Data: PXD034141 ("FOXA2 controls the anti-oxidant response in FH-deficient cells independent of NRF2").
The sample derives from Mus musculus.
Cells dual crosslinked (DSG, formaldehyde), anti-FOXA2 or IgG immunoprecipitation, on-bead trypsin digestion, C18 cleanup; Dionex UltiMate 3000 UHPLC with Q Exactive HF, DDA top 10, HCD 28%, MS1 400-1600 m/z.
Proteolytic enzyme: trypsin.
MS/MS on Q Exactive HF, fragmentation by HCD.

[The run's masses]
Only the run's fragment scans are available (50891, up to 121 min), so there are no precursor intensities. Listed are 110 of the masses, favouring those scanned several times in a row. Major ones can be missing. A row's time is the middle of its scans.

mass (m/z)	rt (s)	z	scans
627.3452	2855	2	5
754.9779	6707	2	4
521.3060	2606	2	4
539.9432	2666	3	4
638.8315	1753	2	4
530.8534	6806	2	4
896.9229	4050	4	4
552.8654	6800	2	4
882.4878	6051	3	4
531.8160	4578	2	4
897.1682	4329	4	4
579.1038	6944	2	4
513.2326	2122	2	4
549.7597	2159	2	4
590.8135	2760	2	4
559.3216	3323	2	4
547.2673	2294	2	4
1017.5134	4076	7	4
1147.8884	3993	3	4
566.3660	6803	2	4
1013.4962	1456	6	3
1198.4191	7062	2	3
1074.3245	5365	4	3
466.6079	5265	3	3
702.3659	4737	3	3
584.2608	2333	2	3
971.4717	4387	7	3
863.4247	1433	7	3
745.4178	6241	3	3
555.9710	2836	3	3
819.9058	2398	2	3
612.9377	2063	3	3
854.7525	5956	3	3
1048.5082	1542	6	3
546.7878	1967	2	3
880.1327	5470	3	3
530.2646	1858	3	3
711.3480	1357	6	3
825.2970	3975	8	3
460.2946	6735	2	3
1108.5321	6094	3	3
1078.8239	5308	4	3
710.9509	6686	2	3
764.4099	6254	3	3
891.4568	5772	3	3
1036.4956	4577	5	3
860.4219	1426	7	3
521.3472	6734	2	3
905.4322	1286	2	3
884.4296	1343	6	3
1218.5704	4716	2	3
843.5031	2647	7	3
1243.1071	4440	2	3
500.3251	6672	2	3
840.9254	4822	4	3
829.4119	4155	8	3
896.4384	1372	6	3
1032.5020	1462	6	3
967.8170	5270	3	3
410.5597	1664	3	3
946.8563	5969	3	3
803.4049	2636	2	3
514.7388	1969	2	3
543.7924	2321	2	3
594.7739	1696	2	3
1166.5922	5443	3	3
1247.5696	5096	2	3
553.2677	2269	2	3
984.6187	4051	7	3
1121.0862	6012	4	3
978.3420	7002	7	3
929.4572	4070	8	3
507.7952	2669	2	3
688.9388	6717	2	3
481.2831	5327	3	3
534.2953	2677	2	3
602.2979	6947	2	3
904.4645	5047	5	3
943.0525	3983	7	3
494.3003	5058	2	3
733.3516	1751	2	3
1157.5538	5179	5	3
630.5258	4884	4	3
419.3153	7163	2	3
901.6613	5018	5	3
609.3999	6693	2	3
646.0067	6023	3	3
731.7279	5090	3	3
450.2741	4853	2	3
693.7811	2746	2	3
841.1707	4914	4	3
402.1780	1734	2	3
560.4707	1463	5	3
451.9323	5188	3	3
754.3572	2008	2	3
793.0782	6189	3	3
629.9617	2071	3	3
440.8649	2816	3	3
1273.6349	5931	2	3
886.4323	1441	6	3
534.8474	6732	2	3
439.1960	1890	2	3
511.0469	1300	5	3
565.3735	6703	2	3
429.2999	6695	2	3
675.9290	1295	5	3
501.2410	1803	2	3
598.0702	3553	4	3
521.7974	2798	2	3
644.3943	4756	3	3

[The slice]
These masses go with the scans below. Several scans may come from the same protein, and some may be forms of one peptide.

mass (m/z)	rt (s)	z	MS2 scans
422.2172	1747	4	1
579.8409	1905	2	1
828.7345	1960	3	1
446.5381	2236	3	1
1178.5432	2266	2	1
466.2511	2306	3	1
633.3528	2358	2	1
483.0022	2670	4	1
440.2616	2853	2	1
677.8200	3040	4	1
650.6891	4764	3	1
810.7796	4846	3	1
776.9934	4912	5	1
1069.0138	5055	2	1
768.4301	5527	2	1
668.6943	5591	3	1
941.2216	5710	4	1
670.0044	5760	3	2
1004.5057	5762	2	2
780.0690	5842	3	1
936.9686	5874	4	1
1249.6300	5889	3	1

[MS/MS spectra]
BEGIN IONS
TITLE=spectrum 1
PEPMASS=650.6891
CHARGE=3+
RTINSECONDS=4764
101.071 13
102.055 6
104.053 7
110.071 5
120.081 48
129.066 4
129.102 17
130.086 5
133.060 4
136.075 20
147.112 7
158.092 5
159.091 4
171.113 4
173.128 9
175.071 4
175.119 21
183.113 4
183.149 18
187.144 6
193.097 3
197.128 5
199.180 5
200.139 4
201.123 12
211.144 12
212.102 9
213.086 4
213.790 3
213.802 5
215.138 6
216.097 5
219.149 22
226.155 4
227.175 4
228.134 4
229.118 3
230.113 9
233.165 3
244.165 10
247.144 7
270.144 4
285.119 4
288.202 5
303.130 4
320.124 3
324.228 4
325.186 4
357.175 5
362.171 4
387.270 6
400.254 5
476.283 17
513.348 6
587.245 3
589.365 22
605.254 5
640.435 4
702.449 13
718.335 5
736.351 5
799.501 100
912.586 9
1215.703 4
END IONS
Matched peaks: imm. Q (101.071), imm. F (120.081), y(1)-NH3 (158.092), internal-SI-CO (173.128), internal-SS (175.071), y(1) (175.119), internal-SI-H2O (183.113), internal-LP-CO (183.149), internal-TI-CO (187.144), internal-TI-H2O (197.128), internal-LL-CO (199.180), internal-SI (201.123), internal-LP (211.144), internal-TI (215.138), internal-SQ (216.097), a(2) (219.149), internal-LL (227.175), b(2) (247.144), internal-SSQ-H2O (285.119), y(2) (288.202), internal-SSQ (303.130), internal-LPL (324.228), b(3) (362.171), y(7)^2 (400.254), y(4) (476.283), y(5) (589.365), b(6)-H2O (605.254), y(6) (702.449), b(7)-H2O (718.335), b(7) (736.351), y(7) (799.501), y(8) (912.586)
Proposed peptides:
#1 VFDSSSISSQLPLLSTIR: 99%

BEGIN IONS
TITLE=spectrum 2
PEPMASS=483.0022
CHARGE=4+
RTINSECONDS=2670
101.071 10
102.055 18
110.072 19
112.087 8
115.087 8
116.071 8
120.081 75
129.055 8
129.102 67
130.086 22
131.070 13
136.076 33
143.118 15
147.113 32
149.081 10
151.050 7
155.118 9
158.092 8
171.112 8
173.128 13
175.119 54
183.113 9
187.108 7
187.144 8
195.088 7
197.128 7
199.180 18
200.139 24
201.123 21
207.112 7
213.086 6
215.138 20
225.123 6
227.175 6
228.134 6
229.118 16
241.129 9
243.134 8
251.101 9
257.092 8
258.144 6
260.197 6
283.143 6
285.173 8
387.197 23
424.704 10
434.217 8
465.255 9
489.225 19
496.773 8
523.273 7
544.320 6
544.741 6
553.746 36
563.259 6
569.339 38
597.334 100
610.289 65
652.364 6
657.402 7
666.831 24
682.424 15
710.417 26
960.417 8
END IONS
Matched peaks: imm. Q (101.071), imm. E (102.055), imm. R-NH3 (112.087), y(1)-NH3 (158.092), y(1) (175.119), b(2)-NH3 (241.129), b(3) (387.197), y(6)^2 (424.704), y(3) (434.217), y(7)^2 (489.225), y(8)-H2O^2 (544.741), y(8)^2 (553.746), y(4) (563.259), a(5) (569.339), b(5) (597.334), y(9)^2 (610.289), y(10)^2 (666.831), a(6) (682.424), b(6) (710.417), y(7)-NH3 (960.417)
Proposed peptides:
#1 TREPLILEEEREMQR: 99%

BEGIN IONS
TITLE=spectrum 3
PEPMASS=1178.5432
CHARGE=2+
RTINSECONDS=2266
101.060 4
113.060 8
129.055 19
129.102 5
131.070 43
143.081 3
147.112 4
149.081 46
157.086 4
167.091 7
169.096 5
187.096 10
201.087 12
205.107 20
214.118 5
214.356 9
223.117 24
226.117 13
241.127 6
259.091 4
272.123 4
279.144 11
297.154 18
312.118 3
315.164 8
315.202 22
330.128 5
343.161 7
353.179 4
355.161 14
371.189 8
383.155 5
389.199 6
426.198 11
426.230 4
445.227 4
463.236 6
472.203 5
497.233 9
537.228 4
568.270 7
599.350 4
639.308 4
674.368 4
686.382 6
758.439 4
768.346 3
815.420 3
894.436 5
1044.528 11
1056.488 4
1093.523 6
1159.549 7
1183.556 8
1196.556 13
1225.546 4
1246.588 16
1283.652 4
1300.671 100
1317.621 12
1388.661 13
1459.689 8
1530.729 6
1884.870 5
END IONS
Matched peaks: y(1)-H2O (129.102), b(2) (143.081), y(1) (147.112), b(3) (214.118), internal-AAE (272.123), internal-QPA (297.154), internal-AEE-H2O (312.118), a(4) (315.164), y(3) (315.202), internal-AEE (330.128), b(4) (343.161), internal-EPQ (355.161), internal-PQEA (426.198), y(4)-NH3 (426.230), b(5) (472.203), internal-PQEAA (497.233), internal-PQEAAA (568.270), y(6) (599.350), y(7) (686.382), y(8) (815.420), y(11) (1044.528), y(12) (1159.549), y(13) (1246.588), y(14) (1317.621), y(15) (1388.661), y(16) (1459.689), y(17) (1530.729), y(20) (1884.870)
Proposed peptides:
#1 AAAEEPQEAAAASDGTAESGVQPAK: 99%

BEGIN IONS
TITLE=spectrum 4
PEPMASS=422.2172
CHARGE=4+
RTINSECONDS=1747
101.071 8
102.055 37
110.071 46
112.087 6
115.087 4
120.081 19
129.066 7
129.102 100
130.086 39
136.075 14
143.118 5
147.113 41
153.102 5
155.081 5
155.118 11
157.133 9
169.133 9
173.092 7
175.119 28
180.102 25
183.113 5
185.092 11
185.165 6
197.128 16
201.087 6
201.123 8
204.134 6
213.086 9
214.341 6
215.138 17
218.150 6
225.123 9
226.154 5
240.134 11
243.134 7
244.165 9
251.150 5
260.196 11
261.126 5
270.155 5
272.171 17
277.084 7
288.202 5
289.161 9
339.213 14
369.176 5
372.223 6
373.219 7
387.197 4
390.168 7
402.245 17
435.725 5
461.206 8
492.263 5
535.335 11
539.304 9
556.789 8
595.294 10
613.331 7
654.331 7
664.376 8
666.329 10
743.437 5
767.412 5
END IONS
Matched peaks: imm. E (102.055), imm. H (110.071), imm. R-NH3 (112.087), y(1)-H2O (129.102), y(1)-NH3 (130.086), y(1) (147.113), b(2)-CH4SO (197.128), y(2)-NH3 (201.123), y(2) (218.150), b(2) (261.126), b(3) (390.168), y(7)^2 (435.725), b(4) (461.206), y(8)^2 (492.263), y(9)^2 (556.789), y(10)^2 (613.331)
Proposed peptides:
#1 IM[Oxidation]EAIELHREETAK: 99%
Looks chimeric with: EKEILDHLNR/3 at m/z 422.90, with y(1) (175.119), y(2) (289.161), y(3) (402.245), y(4) (539.304), y(5) (654.331), y(6) (767.412)

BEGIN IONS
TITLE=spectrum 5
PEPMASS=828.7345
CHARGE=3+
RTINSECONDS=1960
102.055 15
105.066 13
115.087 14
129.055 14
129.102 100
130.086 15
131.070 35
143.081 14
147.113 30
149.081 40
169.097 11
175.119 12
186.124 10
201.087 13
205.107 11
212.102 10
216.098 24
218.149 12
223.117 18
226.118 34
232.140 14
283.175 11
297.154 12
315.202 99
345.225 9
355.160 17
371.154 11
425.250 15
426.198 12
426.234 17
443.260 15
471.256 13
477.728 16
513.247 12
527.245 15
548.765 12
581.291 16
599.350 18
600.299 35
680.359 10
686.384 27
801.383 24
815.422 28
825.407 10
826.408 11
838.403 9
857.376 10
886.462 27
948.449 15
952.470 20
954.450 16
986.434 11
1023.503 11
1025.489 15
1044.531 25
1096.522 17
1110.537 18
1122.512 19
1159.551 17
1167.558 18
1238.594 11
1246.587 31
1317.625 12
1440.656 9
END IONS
Compared with scan 3, the neutral mass is about 128.11 Da heavier. Shared peaks include scan 3's y(3), y(6), y(7), y(8), y(11), y(12), y(13) and y(14). Shifted by that mass: that scan's b(5) to 600.299 (b(6) here).
Matched peaks: imm. E (102.055), internal-AA-CO (115.087), y(1)-H2O (129.102), y(1)-NH3 (130.086), internal-AA (143.081), y(1) (147.113), internal-PA (169.097), internal-AE (201.087), y(2) (218.149), internal-PQ (226.118), internal-QPA (297.154), y(3) (315.202), internal-EPQ (355.160), y(4)-H2O (425.250), internal-PQEA (426.198), y(4)-NH3 (426.234), y(4) (443.260), b(5) (471.256), b(9)^2 (477.728), b(10)^2 (513.247), b(11)^2 (548.765), y(6) (599.350), b(6) (600.299), y(7) (686.384), y(8) (815.422), b(8) (825.407), y(9) (886.462), b(9) (954.450), b(10) (1025.489), y(11) (1044.531), b(11) (1096.522), y(12) (1159.551), b(12) (1167.558), b(13) (1238.594), y(13) (1246.587), y(14) (1317.625), b(15) (1440.656)
Proposed peptides:
#1 KAAAEEPQEAAAASDGTAESGVQPAK: 99%

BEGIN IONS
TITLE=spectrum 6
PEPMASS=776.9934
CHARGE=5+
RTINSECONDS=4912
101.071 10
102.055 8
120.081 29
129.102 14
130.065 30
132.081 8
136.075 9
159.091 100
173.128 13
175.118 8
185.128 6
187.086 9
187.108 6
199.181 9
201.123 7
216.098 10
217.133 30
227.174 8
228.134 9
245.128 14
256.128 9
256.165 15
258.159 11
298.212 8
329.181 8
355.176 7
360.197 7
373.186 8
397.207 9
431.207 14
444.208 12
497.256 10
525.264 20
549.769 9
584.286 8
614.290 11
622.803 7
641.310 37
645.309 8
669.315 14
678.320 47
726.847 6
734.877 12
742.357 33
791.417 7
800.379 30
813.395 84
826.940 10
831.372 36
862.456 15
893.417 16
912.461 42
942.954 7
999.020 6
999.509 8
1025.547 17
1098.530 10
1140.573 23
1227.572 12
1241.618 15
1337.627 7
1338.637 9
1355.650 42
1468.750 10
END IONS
Matched peaks: imm. Q (101.071), a(1) (102.055), imm. F (120.081), imm. W (159.091), y(1) (175.118), internal-AL (185.128), internal-VS (187.108), internal-LL-CO (199.181), internal-NT (216.098), internal-PF-CO (217.133), internal-LL (227.174), internal-LN (228.134), internal-PF (245.128), internal-AAL (256.165), internal-ALL (298.212), internal-LNT (329.181), y(3) (360.197), internal-QPF (373.186), internal-EPGL (397.207), internal-PFW (431.207), internal-LNTD (444.208), y(4) (497.256), internal-PGLEQ (525.264), b(11)^2 (549.769), y(5) (584.286), b(12)^2 (614.290), y(6) (641.310), b(6) (645.309), b(13)-H2O^2 (669.315), b(13)^2 (678.320), b(14)^2 (726.847), y(14)^2 (734.877), y(7) (742.357), y(15)^2 (791.417), b(15)^2 (800.379), y(8) (813.395), y(16)^2 (826.940), b(8) (831.372), y(17)^2 (862.456), b(16)^2 (893.417), y(9) (912.461), b(17)^2 (942.954), y(20)^2 (999.020), y(10) (1025.547), b(11) (1098.530), y(11) (1140.573), b(12) (1227.572), y(12) (1241.618), b(13)-H2O (1337.627), y(13)-NH3 (1338.637), y(14) (1468.750)
Proposed peptides:
#1 EAHGLHGEPGLEQPFWVSSVAALLNTDLVATGSHNAR: 99%

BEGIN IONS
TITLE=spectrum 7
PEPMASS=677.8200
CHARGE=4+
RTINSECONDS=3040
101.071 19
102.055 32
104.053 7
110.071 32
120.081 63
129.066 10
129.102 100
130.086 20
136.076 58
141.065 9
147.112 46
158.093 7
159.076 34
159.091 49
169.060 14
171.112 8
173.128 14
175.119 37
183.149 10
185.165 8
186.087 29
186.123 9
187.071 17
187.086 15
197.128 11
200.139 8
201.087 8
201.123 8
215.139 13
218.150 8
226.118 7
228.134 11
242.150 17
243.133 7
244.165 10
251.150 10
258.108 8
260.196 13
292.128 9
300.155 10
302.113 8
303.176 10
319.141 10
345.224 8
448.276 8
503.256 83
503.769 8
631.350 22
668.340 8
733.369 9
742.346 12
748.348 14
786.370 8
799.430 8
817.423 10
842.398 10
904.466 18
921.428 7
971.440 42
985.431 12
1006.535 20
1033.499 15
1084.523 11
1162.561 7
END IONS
Matched peaks: imm. Q (101.071), imm. E (102.055), imm. Y (136.076), y(1)-NH3 (158.093), a(2) (159.076), imm. W (159.091), b(2)-H2O (169.060), y(1) (175.119), b(2) (187.071), b(3) (300.155), y(5) (503.256), y(6) (631.350), y(13)^2 (748.348), y(7) (817.423), b(7) (842.398), y(8) (904.466), b(8) (971.440), y(9) (1033.499), b(9) (1084.523)
Proposed peptides:
#1 DALQREEELEGNYQESWKPSGSR: 99%

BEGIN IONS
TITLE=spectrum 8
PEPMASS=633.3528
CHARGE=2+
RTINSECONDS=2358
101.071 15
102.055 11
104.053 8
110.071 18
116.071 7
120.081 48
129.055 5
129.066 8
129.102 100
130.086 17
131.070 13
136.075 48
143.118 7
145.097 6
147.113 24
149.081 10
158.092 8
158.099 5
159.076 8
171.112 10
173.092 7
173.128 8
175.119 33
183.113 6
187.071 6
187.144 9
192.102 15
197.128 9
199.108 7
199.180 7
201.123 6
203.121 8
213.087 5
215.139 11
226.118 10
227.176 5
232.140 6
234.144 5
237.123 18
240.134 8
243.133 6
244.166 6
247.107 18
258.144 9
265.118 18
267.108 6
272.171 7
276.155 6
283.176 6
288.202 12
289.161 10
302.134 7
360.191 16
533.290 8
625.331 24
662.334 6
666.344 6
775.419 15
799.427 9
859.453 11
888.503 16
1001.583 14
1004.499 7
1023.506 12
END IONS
Matched peaks: imm. E (102.055), y(1)-H2O (129.102), y(1)-NH3 (130.086), imm. Y (136.075), y(1) (147.113), a(2) (237.123), b(2)-H2O (247.107), y(2)-H2O (258.144), b(2) (265.118), y(2) (276.155), b(3)-H2O (360.191), y(4) (533.290), y(5) (662.334), y(6) (775.419), y(7) (888.503), y(8) (1001.583)
Proposed peptides:
#1 YTLLLEKEEK: 99%

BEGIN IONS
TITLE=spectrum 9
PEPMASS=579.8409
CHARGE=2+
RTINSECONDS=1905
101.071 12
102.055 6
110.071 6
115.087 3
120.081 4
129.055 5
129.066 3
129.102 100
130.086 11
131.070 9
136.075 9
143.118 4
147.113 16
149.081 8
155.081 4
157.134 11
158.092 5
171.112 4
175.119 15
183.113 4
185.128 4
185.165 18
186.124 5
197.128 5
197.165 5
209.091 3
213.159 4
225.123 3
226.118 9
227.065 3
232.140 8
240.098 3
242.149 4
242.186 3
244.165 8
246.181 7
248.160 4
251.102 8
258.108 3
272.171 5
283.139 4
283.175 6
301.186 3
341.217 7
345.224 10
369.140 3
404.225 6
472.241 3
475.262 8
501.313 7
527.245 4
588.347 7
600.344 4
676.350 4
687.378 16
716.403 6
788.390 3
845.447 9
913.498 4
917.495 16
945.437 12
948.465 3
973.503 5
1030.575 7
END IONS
Matched peaks: imm. E (102.055), y(1)-H2O (129.102), y(1)-NH3 (130.086), y(1) (147.113), b(2) (242.186), y(2) (246.181), y(6) (676.350), b(9) (913.498), y(9) (917.495), y(10) (1030.575)
Proposed peptides:
#1 KLGALTAEEVK: 90%
Looks chimeric with: ALQEQLATQR/2 at m/z 579.32, with y(1) (175.119), b(2) (185.128), y(3) (404.225), y(4) (475.262), y(5) (588.347), y(6) (716.403), y(7) (845.447), y(8) (973.503)

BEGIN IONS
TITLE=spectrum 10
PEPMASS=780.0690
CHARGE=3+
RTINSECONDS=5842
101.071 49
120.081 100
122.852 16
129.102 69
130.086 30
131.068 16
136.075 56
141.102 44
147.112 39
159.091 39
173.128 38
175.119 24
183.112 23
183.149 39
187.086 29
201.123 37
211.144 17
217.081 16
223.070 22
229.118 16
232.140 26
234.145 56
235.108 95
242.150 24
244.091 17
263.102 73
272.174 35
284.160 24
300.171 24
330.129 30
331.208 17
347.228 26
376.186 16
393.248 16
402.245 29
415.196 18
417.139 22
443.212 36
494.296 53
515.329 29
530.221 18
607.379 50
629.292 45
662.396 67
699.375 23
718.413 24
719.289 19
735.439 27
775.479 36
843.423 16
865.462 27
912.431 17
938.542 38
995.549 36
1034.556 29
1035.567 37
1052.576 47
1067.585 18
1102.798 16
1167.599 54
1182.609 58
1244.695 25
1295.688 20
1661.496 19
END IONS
Matched peaks: imm. Q (101.071), imm. F (120.081), y(1)-H2O (129.102), y(1)-NH3 (130.086), imm. Y (136.075), y(1) (147.112), imm. W (159.091), internal-SL-CO (173.128), internal-SL-H2O (183.112), internal-SL (201.123), y(2) (234.145), internal-LQ (242.150), internal-QD (244.091), a(2) (272.174), b(2) (300.171), internal-DDV (330.129), y(3) (347.228), b(3) (415.196), internal-WDD (417.139), internal-DDVL (443.212), y(4) (494.296), b(4) (530.221), y(5) (607.379), b(5) (629.292), y(6)-NH3 (718.413), y(6) (735.439), b(7) (843.423), y(8) (995.549), y(9)-H2O (1034.556), y(9)-H2O isotope (1035.567), y(9) (1052.576), y(10) (1167.599)
Proposed peptides:
#1 LWDDVLTSLQDGPYQIFLSK: 99%
Looks chimeric with: DFLDEYIFLAVGR/2 at m/z 779.40, with y(1) (175.119), y(2) (232.140), b(2) (263.102), y(3) (331.208), b(3) (376.186), y(4) (402.245), y(5) (515.329), y(6) (662.396), y(7) (775.479), y(8) (938.542), y(9) (1067.585), y(10) (1182.609), y(11) (1295.688)

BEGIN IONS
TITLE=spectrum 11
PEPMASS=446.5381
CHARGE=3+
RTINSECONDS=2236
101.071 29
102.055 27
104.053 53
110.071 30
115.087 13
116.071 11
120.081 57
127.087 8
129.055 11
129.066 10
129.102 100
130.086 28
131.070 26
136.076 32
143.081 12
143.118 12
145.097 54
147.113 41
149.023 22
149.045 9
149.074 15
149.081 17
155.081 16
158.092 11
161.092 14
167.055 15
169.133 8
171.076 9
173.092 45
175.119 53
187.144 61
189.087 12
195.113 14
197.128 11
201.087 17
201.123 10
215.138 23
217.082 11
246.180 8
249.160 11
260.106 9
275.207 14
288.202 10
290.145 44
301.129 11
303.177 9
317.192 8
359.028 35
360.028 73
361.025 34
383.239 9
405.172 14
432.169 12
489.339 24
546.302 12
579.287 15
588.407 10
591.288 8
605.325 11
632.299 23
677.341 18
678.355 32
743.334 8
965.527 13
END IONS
Matched peaks: imm. E (102.055), imm. M (104.053), imm. H (110.071), y(1)-H2O (129.102), y(1)-NH3 (130.086), imm. Y (136.076), y(1) (147.113), a(2) (161.092), b(2)-H2O (171.076), b(2) (189.087), y(2) (246.180), y(3) (383.239), y(4) (546.302), y(5) (677.341)
Proposed peptides:
#1 TSEDDIMYHVK: 99%

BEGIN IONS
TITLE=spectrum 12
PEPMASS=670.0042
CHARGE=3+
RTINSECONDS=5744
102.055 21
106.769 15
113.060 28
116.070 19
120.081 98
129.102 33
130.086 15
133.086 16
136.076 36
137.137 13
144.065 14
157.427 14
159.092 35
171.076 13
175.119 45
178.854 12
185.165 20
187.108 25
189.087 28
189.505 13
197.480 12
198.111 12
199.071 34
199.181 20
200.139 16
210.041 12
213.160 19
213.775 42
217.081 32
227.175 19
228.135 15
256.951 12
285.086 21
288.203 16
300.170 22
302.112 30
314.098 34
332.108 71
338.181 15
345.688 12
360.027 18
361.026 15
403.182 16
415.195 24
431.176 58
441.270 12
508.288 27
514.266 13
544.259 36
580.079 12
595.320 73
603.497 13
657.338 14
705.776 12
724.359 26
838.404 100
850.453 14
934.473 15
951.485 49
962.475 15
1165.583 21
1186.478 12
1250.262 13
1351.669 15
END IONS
Matched peaks: imm. E (102.055), imm. Y (136.076), imm. W (159.092), y(1) (175.119), internal-VI-CO (185.165), a(2) (189.087), b(2)-H2O (199.071), internal-II-CO (199.181), internal-IN-CO (200.139), internal-VI (213.160), b(2) (217.081), internal-II (227.175), internal-IN (228.135), internal-IW (300.170), internal-WD (302.112), b(3)-H2O (314.098), b(3) (332.108), y(2) (338.181), a(4) (403.182), internal-IWD (415.195), b(4) (431.176), internal-DVII (441.270), y(4) (508.288), internal-IWDV (514.266), b(5) (544.259), y(5) (595.320), b(6) (657.338), y(6) (724.359), y(7) (838.404), y(8) (951.485), y(10) (1165.583), y(11) (1351.669)
Proposed peptides:
#1 DTDVIIWDVINESGLYR: 99%

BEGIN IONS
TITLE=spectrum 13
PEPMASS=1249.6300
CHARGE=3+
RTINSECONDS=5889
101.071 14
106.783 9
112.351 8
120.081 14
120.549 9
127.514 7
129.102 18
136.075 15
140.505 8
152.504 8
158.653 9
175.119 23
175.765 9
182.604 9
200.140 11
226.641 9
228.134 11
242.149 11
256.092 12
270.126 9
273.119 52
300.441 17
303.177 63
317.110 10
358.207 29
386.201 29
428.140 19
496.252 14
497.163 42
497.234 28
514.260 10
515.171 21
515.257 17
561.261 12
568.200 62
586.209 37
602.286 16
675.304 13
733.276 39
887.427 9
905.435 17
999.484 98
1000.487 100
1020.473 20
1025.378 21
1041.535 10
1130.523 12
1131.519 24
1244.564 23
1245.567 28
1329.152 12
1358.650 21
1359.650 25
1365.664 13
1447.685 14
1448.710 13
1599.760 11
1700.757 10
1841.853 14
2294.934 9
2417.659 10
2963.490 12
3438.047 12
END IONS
Matched peaks: imm. Q (101.071), imm. Y (136.075), y(1) (175.119), internal-GAL (242.149), b(3)-NH3 (256.092), b(3) (273.119), y(2) (303.177), a(4) (358.207), b(4) (386.201), b(5)-H2O (496.252), b(5)-NH3 (497.234), b(5) (514.260), y(4) (515.257), y(5) (602.286), b(8)-H2O (887.427), b(8) (905.435), y(9) (1020.473), y(13) (1447.685), y(17) (1841.853)
Proposed peptides:
#1 TGNLQLYDLASGTLLETIAAHDGALWSMSLSPDQR isolated at M+2: 90%

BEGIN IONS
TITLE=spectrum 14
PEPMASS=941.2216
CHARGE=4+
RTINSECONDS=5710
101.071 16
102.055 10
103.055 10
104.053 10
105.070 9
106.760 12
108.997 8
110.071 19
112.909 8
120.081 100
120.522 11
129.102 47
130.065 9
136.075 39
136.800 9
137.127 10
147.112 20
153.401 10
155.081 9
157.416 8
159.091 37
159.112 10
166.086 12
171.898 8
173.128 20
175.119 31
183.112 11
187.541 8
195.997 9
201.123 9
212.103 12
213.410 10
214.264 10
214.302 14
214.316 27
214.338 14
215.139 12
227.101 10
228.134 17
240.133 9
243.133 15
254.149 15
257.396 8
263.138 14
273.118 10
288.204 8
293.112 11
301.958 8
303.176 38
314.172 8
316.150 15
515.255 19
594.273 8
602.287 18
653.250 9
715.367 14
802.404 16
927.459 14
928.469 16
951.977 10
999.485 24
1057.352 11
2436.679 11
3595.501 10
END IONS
Matched peaks: imm. Q (101.071), imm. E (102.055), imm. M (104.053), imm. H (110.071), imm. Y (136.075), imm. W (159.091), y(1) (175.119), b(3) (273.118), y(2) (303.176), y(4) (515.255), y(5) (602.287), y(6) (715.367), y(7) (802.404)
Proposed peptides:
#1 TGNLQLYDLASGTLLETIAAHDGALWSM[Oxidation]SLSPDQR isolated at M+1: 55%
#2 none of these: 45%

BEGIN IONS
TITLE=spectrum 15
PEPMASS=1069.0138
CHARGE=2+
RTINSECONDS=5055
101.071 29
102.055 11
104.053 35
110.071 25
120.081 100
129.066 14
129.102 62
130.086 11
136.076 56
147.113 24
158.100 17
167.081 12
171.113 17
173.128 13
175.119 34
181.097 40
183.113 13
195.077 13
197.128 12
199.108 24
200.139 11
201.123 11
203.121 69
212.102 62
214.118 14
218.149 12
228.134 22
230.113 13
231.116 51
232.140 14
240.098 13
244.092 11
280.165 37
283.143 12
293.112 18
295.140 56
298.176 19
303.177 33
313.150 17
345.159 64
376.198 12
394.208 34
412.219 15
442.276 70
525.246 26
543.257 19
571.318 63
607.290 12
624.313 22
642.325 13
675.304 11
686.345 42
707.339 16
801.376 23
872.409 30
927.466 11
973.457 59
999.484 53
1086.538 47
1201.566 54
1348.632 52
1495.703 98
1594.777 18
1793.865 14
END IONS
Matched peaks: imm. E (102.055), imm. M (104.053), imm. F (120.081), internal-LG (171.113), internal-TV-CO (173.128), y(1) (175.119), internal-PT-H2O (181.097), internal-TV-H2O (183.113), internal-PT (199.108), internal-TV (201.123), a(2) (203.121), internal-NP (212.102), internal-VN (214.118), b(2) (231.116), y(2) (232.140), internal-PTV-H2O (280.165), internal-NPT-H2O (295.140), internal-PTV (298.176), internal-NPT (313.150), b(3) (345.159), internal-VNPT (412.219), y(4) (442.276), b(5)-H2O (525.246), b(5) (543.257), y(5) (571.318), b(6)-H2O (624.313), b(6) (642.325), y(6) (686.345), internal-PTVFFD (707.339), y(7) (801.376), y(8) (872.409), y(9) (973.457), y(10) (1086.538), y(11) (1201.566), y(12) (1348.632), y(13) (1495.703), y(14) (1594.777)
Proposed peptides:
#1 MVNPTVFFDITADDEPLGR: 99%

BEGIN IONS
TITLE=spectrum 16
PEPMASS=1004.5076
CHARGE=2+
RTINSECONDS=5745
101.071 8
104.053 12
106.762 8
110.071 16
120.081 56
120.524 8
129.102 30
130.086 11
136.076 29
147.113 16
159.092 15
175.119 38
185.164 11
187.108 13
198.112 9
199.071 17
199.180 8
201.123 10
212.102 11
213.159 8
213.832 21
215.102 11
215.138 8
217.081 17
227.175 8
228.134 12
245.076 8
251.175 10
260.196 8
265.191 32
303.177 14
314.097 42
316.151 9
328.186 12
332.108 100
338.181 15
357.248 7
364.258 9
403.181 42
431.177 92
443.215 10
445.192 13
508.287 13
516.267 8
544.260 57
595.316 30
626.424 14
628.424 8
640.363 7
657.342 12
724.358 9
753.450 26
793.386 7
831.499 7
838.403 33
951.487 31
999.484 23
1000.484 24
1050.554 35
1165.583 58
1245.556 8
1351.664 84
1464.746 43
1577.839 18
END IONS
The same neutral mass as scan 12, at another charge and at about the same time. Recurring here: that scan's y(2), y(4), y(5), y(6), y(7), y(8), y(10) and y(11).
Matched peaks: imm. Y (136.076), imm. W (159.092), y(1) (175.119), internal-VI-CO (185.164), internal-DV-CO (187.108), b(2)-H2O (199.071), internal-II-CO (199.180), internal-VI (213.159), internal-DV (215.102), b(2) (217.081), internal-II (227.175), internal-IN (228.134), b(3)-H2O (314.097), internal-TDV (316.151), internal-DVI (328.186), b(3) (332.108), y(2) (338.181), a(4) (403.181), b(4) (431.177), y(4) (508.287), a(5) (516.267), b(5) (544.260), y(5) (595.316), b(6) (657.342), y(6) (724.358), y(7) (838.403), y(8) (951.487), y(9) (1050.554), y(10) (1165.583), y(11) (1351.664), y(12) (1464.746), y(13) (1577.839)
Proposed peptides:
#1 DTDVIIWDVINESGLYR: 99%

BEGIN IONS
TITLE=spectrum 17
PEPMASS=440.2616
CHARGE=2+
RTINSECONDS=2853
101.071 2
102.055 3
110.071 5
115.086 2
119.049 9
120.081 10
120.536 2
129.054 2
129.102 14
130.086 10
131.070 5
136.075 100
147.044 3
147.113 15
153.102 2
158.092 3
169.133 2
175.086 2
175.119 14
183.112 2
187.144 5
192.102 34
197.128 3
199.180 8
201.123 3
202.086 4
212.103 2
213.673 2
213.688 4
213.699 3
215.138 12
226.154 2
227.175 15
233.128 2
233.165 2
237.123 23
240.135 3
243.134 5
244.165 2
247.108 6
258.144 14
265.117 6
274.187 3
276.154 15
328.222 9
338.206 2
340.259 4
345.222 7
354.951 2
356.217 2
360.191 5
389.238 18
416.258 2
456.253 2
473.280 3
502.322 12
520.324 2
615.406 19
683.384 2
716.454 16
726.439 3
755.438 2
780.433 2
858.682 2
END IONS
Against scan 8, this peptide measures about 386.18 Da lighter. The peaks in common include that scan's b(2), y(1) and y(2). Moved by the same mass: scan 8's y(6) to 389.238 (y(3) here), y(7) to 502.322 (y(4) here), y(8) to 615.406 (y(5) here).
Matched peaks: imm. E (102.055), y(1)-H2O (129.102), y(1)-NH3 (130.086), imm. Y (136.075), y(1) (147.113), internal-TL-CO (187.144), internal-TL-H2O (197.128), internal-LL-CO (199.180), internal-TL (215.138), internal-LL (227.175), a(2) (237.123), internal-LE (243.134), b(2)-H2O (247.108), y(2)-H2O (258.144), b(2) (265.117), y(2) (276.154), internal-TLL (328.222), internal-LLE-H2O (338.206), internal-LLL (340.259), internal-LLE (356.217), b(3)-H2O (360.191), y(3) (389.238), y(4) (502.322), y(5) (615.406), y(6) (716.454)
Proposed peptides:
#1 YTLLLEK: 99%

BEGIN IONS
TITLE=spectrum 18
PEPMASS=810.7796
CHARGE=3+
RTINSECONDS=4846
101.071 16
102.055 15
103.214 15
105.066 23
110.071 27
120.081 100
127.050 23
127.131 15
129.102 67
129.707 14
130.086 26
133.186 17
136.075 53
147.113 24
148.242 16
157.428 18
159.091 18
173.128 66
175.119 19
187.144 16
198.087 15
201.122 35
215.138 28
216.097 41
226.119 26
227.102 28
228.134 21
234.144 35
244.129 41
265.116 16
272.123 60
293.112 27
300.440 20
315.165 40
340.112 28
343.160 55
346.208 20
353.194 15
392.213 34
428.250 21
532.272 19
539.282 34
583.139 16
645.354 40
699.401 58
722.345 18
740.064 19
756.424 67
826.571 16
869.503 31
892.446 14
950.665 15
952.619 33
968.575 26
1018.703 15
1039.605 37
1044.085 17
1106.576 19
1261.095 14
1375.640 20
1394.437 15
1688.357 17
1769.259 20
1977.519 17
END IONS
Matched peaks: imm. Q (101.071), imm. H (110.071), y(1)-H2O (129.102), y(1)-NH3 (130.086), y(1) (147.113), internal-GVA (228.134), y(2) (234.144), a(3) (244.129), b(3) (272.123), a(4) (315.165), b(4) (343.160), y(4) (392.213), b(6)-H2O (539.282), y(7) (699.401), y(8) (756.424), y(9) (869.503), y(10) (968.575), y(11) (1039.605)
Proposed peptides:
#1 N[Deamidated]GVALTILDQDHIAVLGPPLSASK: 90%

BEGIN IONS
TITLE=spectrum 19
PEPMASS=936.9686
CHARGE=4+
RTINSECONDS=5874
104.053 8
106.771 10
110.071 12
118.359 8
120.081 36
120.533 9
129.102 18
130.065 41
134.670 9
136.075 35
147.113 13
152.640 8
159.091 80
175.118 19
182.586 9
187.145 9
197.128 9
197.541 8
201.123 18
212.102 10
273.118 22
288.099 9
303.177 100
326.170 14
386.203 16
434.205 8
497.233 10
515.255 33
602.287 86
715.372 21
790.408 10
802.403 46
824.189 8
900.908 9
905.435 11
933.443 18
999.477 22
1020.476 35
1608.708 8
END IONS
Matched peaks: imm. M (104.053), imm. H (110.071), imm. Y (136.075), imm. W (159.091), y(1) (175.118), internal-SL (201.123), b(3) (273.118), y(2) (303.177), b(4) (386.203), b(5)-NH3 (497.233), y(4) (515.255), y(5) (602.287), y(6) (715.372), b(7) (790.408), y(7) (802.403), b(8) (905.435), y(8) (933.443), y(9) (1020.476)
Proposed peptides:
#1 TGNLQLYDLASGTLLETIAAHDGALWSMSLSPDQR: 90%

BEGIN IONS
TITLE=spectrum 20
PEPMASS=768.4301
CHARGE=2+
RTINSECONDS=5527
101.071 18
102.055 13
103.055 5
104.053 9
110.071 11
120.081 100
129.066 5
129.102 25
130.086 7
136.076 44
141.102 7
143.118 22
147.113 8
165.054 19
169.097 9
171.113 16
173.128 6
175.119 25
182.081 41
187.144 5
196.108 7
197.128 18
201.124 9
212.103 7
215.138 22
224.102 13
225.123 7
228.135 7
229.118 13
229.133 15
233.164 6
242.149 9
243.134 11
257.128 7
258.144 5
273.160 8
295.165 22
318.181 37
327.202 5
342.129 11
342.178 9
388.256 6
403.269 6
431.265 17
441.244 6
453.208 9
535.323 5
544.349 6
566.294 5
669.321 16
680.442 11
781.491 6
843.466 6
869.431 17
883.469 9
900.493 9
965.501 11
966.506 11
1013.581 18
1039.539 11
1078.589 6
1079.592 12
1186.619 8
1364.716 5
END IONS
Matched peaks: imm. Q (101.071), imm. E (102.055), imm. F (120.081), imm. Y (136.076), a(2) (143.118), b(2) (171.113), y(1) (182.081), y(2) (295.165), b(3) (318.181), internal-NLV (327.202), internal-NNL (342.178), a(4) (403.269), b(4) (431.265), internal-NNLV (441.244), b(5) (544.349), b(8)-NH3 (883.469), b(8) (900.493), b(9) (1013.581)
Proposed peptides:
#1 AVFLLQNNLVELY: 99%

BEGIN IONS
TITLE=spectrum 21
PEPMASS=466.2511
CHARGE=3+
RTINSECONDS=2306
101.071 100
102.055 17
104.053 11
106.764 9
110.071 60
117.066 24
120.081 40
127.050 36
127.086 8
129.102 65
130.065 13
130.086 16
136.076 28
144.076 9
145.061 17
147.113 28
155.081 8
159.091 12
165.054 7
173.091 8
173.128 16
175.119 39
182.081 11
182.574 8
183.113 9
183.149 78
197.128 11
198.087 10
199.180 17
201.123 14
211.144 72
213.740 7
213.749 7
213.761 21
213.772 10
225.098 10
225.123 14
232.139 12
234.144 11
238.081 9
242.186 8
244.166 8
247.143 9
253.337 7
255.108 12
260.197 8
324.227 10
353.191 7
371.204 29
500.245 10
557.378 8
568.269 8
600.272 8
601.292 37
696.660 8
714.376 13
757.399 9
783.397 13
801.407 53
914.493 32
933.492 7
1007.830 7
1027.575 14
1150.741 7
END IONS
Matched peaks: imm. Q (101.071), imm. E (102.055), imm. H (110.071), a(2) (117.066), b(2)-H2O (127.050), y(1)-H2O (129.102), y(1)-NH3 (130.086), b(2) (145.061), y(1) (147.113), y(2) (234.144), b(3)-H2O (255.108), internal-PLI (324.227), y(3)-H2O (353.191), y(3) (371.204), y(4) (500.245), y(5) (601.292), y(6) (714.376), y(7)-H2O (783.397), y(7) (801.407), y(8) (914.493), y(9) (1027.575)
Proposed peptides:
#1 GSQPLISLTEHSK: 99%

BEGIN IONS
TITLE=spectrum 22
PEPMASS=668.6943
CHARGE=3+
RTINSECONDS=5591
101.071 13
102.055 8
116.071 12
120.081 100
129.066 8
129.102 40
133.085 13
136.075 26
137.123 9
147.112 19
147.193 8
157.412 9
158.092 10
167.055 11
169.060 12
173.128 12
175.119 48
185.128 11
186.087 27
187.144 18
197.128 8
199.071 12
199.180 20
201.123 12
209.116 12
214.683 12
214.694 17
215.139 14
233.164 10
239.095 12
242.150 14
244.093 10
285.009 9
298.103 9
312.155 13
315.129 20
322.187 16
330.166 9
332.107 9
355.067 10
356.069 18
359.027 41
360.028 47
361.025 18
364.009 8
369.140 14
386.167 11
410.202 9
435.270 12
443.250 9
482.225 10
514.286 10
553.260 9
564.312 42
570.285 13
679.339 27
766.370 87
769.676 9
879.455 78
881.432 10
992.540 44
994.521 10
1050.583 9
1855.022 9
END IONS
Matched peaks: imm. E (102.055), imm. F (120.081), a(2) (158.092), b(2)-NH3 (169.060), internal-IS-CO (173.128), y(1) (175.119), internal-AL (185.128), b(2) (186.087), internal-TL-CO (187.144), internal-TL-H2O (197.128), internal-IS (201.123), internal-TL (215.139), internal-NE (244.093), b(3)-NH3 (298.103), internal-IDT-H2O (312.155), b(3) (315.129), y(2) (322.187), internal-IDT (330.166), internal-SDE (332.107), b(4)-NH3 (369.140), b(4) (386.167), y(3) (435.270), internal-IDTL (443.250), b(5)-NH3 (482.225), b(6)-NH3 (553.260), y(4) (564.312), b(6) (570.285), y(5) (679.339), y(6) (766.370), y(7) (879.455), b(9)-H2O (881.432), y(8) (992.540), b(10)-H2O (994.521)
Proposed peptides:
#1 ANEALAIDTLLISDELFR: 99%

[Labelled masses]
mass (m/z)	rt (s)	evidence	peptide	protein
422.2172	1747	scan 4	IM[Oxidation]EAIELHREETAK	Wdr3
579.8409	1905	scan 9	KLGALTAEEVK	Krr1
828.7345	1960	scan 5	KAAAEEPQEAAAASDGTAESGVQPAK	Rpf1
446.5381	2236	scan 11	TSEDDIMYHVK	Uhrf1
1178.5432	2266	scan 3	AAAEEPQEAAAASDGTAESGVQPAK	Rpf1
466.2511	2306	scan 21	GSQPLISLTEHSK	Wdr76
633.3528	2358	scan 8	YTLLLEKEEK	Nol11
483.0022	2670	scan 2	TREPLILEEEREMQR	Wdr3
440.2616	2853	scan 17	YTLLLEK	Nol11
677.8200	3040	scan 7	DALQREEELEGNYQESWKPSGSR	Eloa
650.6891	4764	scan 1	VFDSSSISSQLPLLSTIR	Wdr76
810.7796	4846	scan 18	N[Deamidated]GVALTILDQDHIAVLGPPLSASK	Nol11
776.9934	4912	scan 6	EAHGLHGEPGLEQPFWVSSVAALLNTDLVATGSHNAR	Rrp9
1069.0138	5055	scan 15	MVNPTVFFDITADDEPLGR	Ppia
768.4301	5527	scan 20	AVFLLQNNLVELY	Wdr3
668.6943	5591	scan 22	ANEALAIDTLLISDELFR	Pelo
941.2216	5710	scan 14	TGNLQLYDLASGTLLETIAAHDGALWSM[Oxidation]SLSPDQR isolated at M+1 (uncertain)	Wdr3, if the peptide is right
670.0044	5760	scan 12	DTDVIIWDVINESGLYR	Wdr3
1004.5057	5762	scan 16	DTDVIIWDVINESGLYR	Wdr3
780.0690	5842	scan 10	LWDDVLTSLQDGPYQIFLSK	Uhrf1
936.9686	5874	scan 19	TGNLQLYDLASGTLLETIAAHDGALWSMSLSPDQR	Wdr3
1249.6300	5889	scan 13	TGNLQLYDLASGTLLETIAAHDGALWSMSLSPDQR isolated at M+2	Wdr3

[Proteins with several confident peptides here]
- Scans 1 and 21: 2 peptides of WD repeat-containing protein 76 (Wdr76, A6PWY4). These scans cover residues 481-493 and 519-536 of its 622 residues.
- Scans 2, 4, 12, 13, 16, 19 and 20: 5 peptides of WD repeat-containing protein 3 (Wdr3, Q8BHB4). These scans cover residues 128-144, 379-391, 474-508, 704-718 and 759-772 of its 942 residues. Scan 14 may belong here too.
- Scans 3 and 5: 2 peptides of Ribosome production factor 1 (Rpf1, Q7TND5). These scans cover residues 19-44 of its 349 residues.
- Scans 8, 17 and 18: 3 peptides of Nucleolar protein 11 (Nol11, Q8BJW5). These scans cover residues 192-201 and 261-284 of its 723 residues.
- Scans 10 and 11: 2 peptides of E3 ubiquitin-protein ligase UHRF1 (Uhrf1, Q8VDF2). These scans cover residues 173-183 and 687-706 of its 782 residues.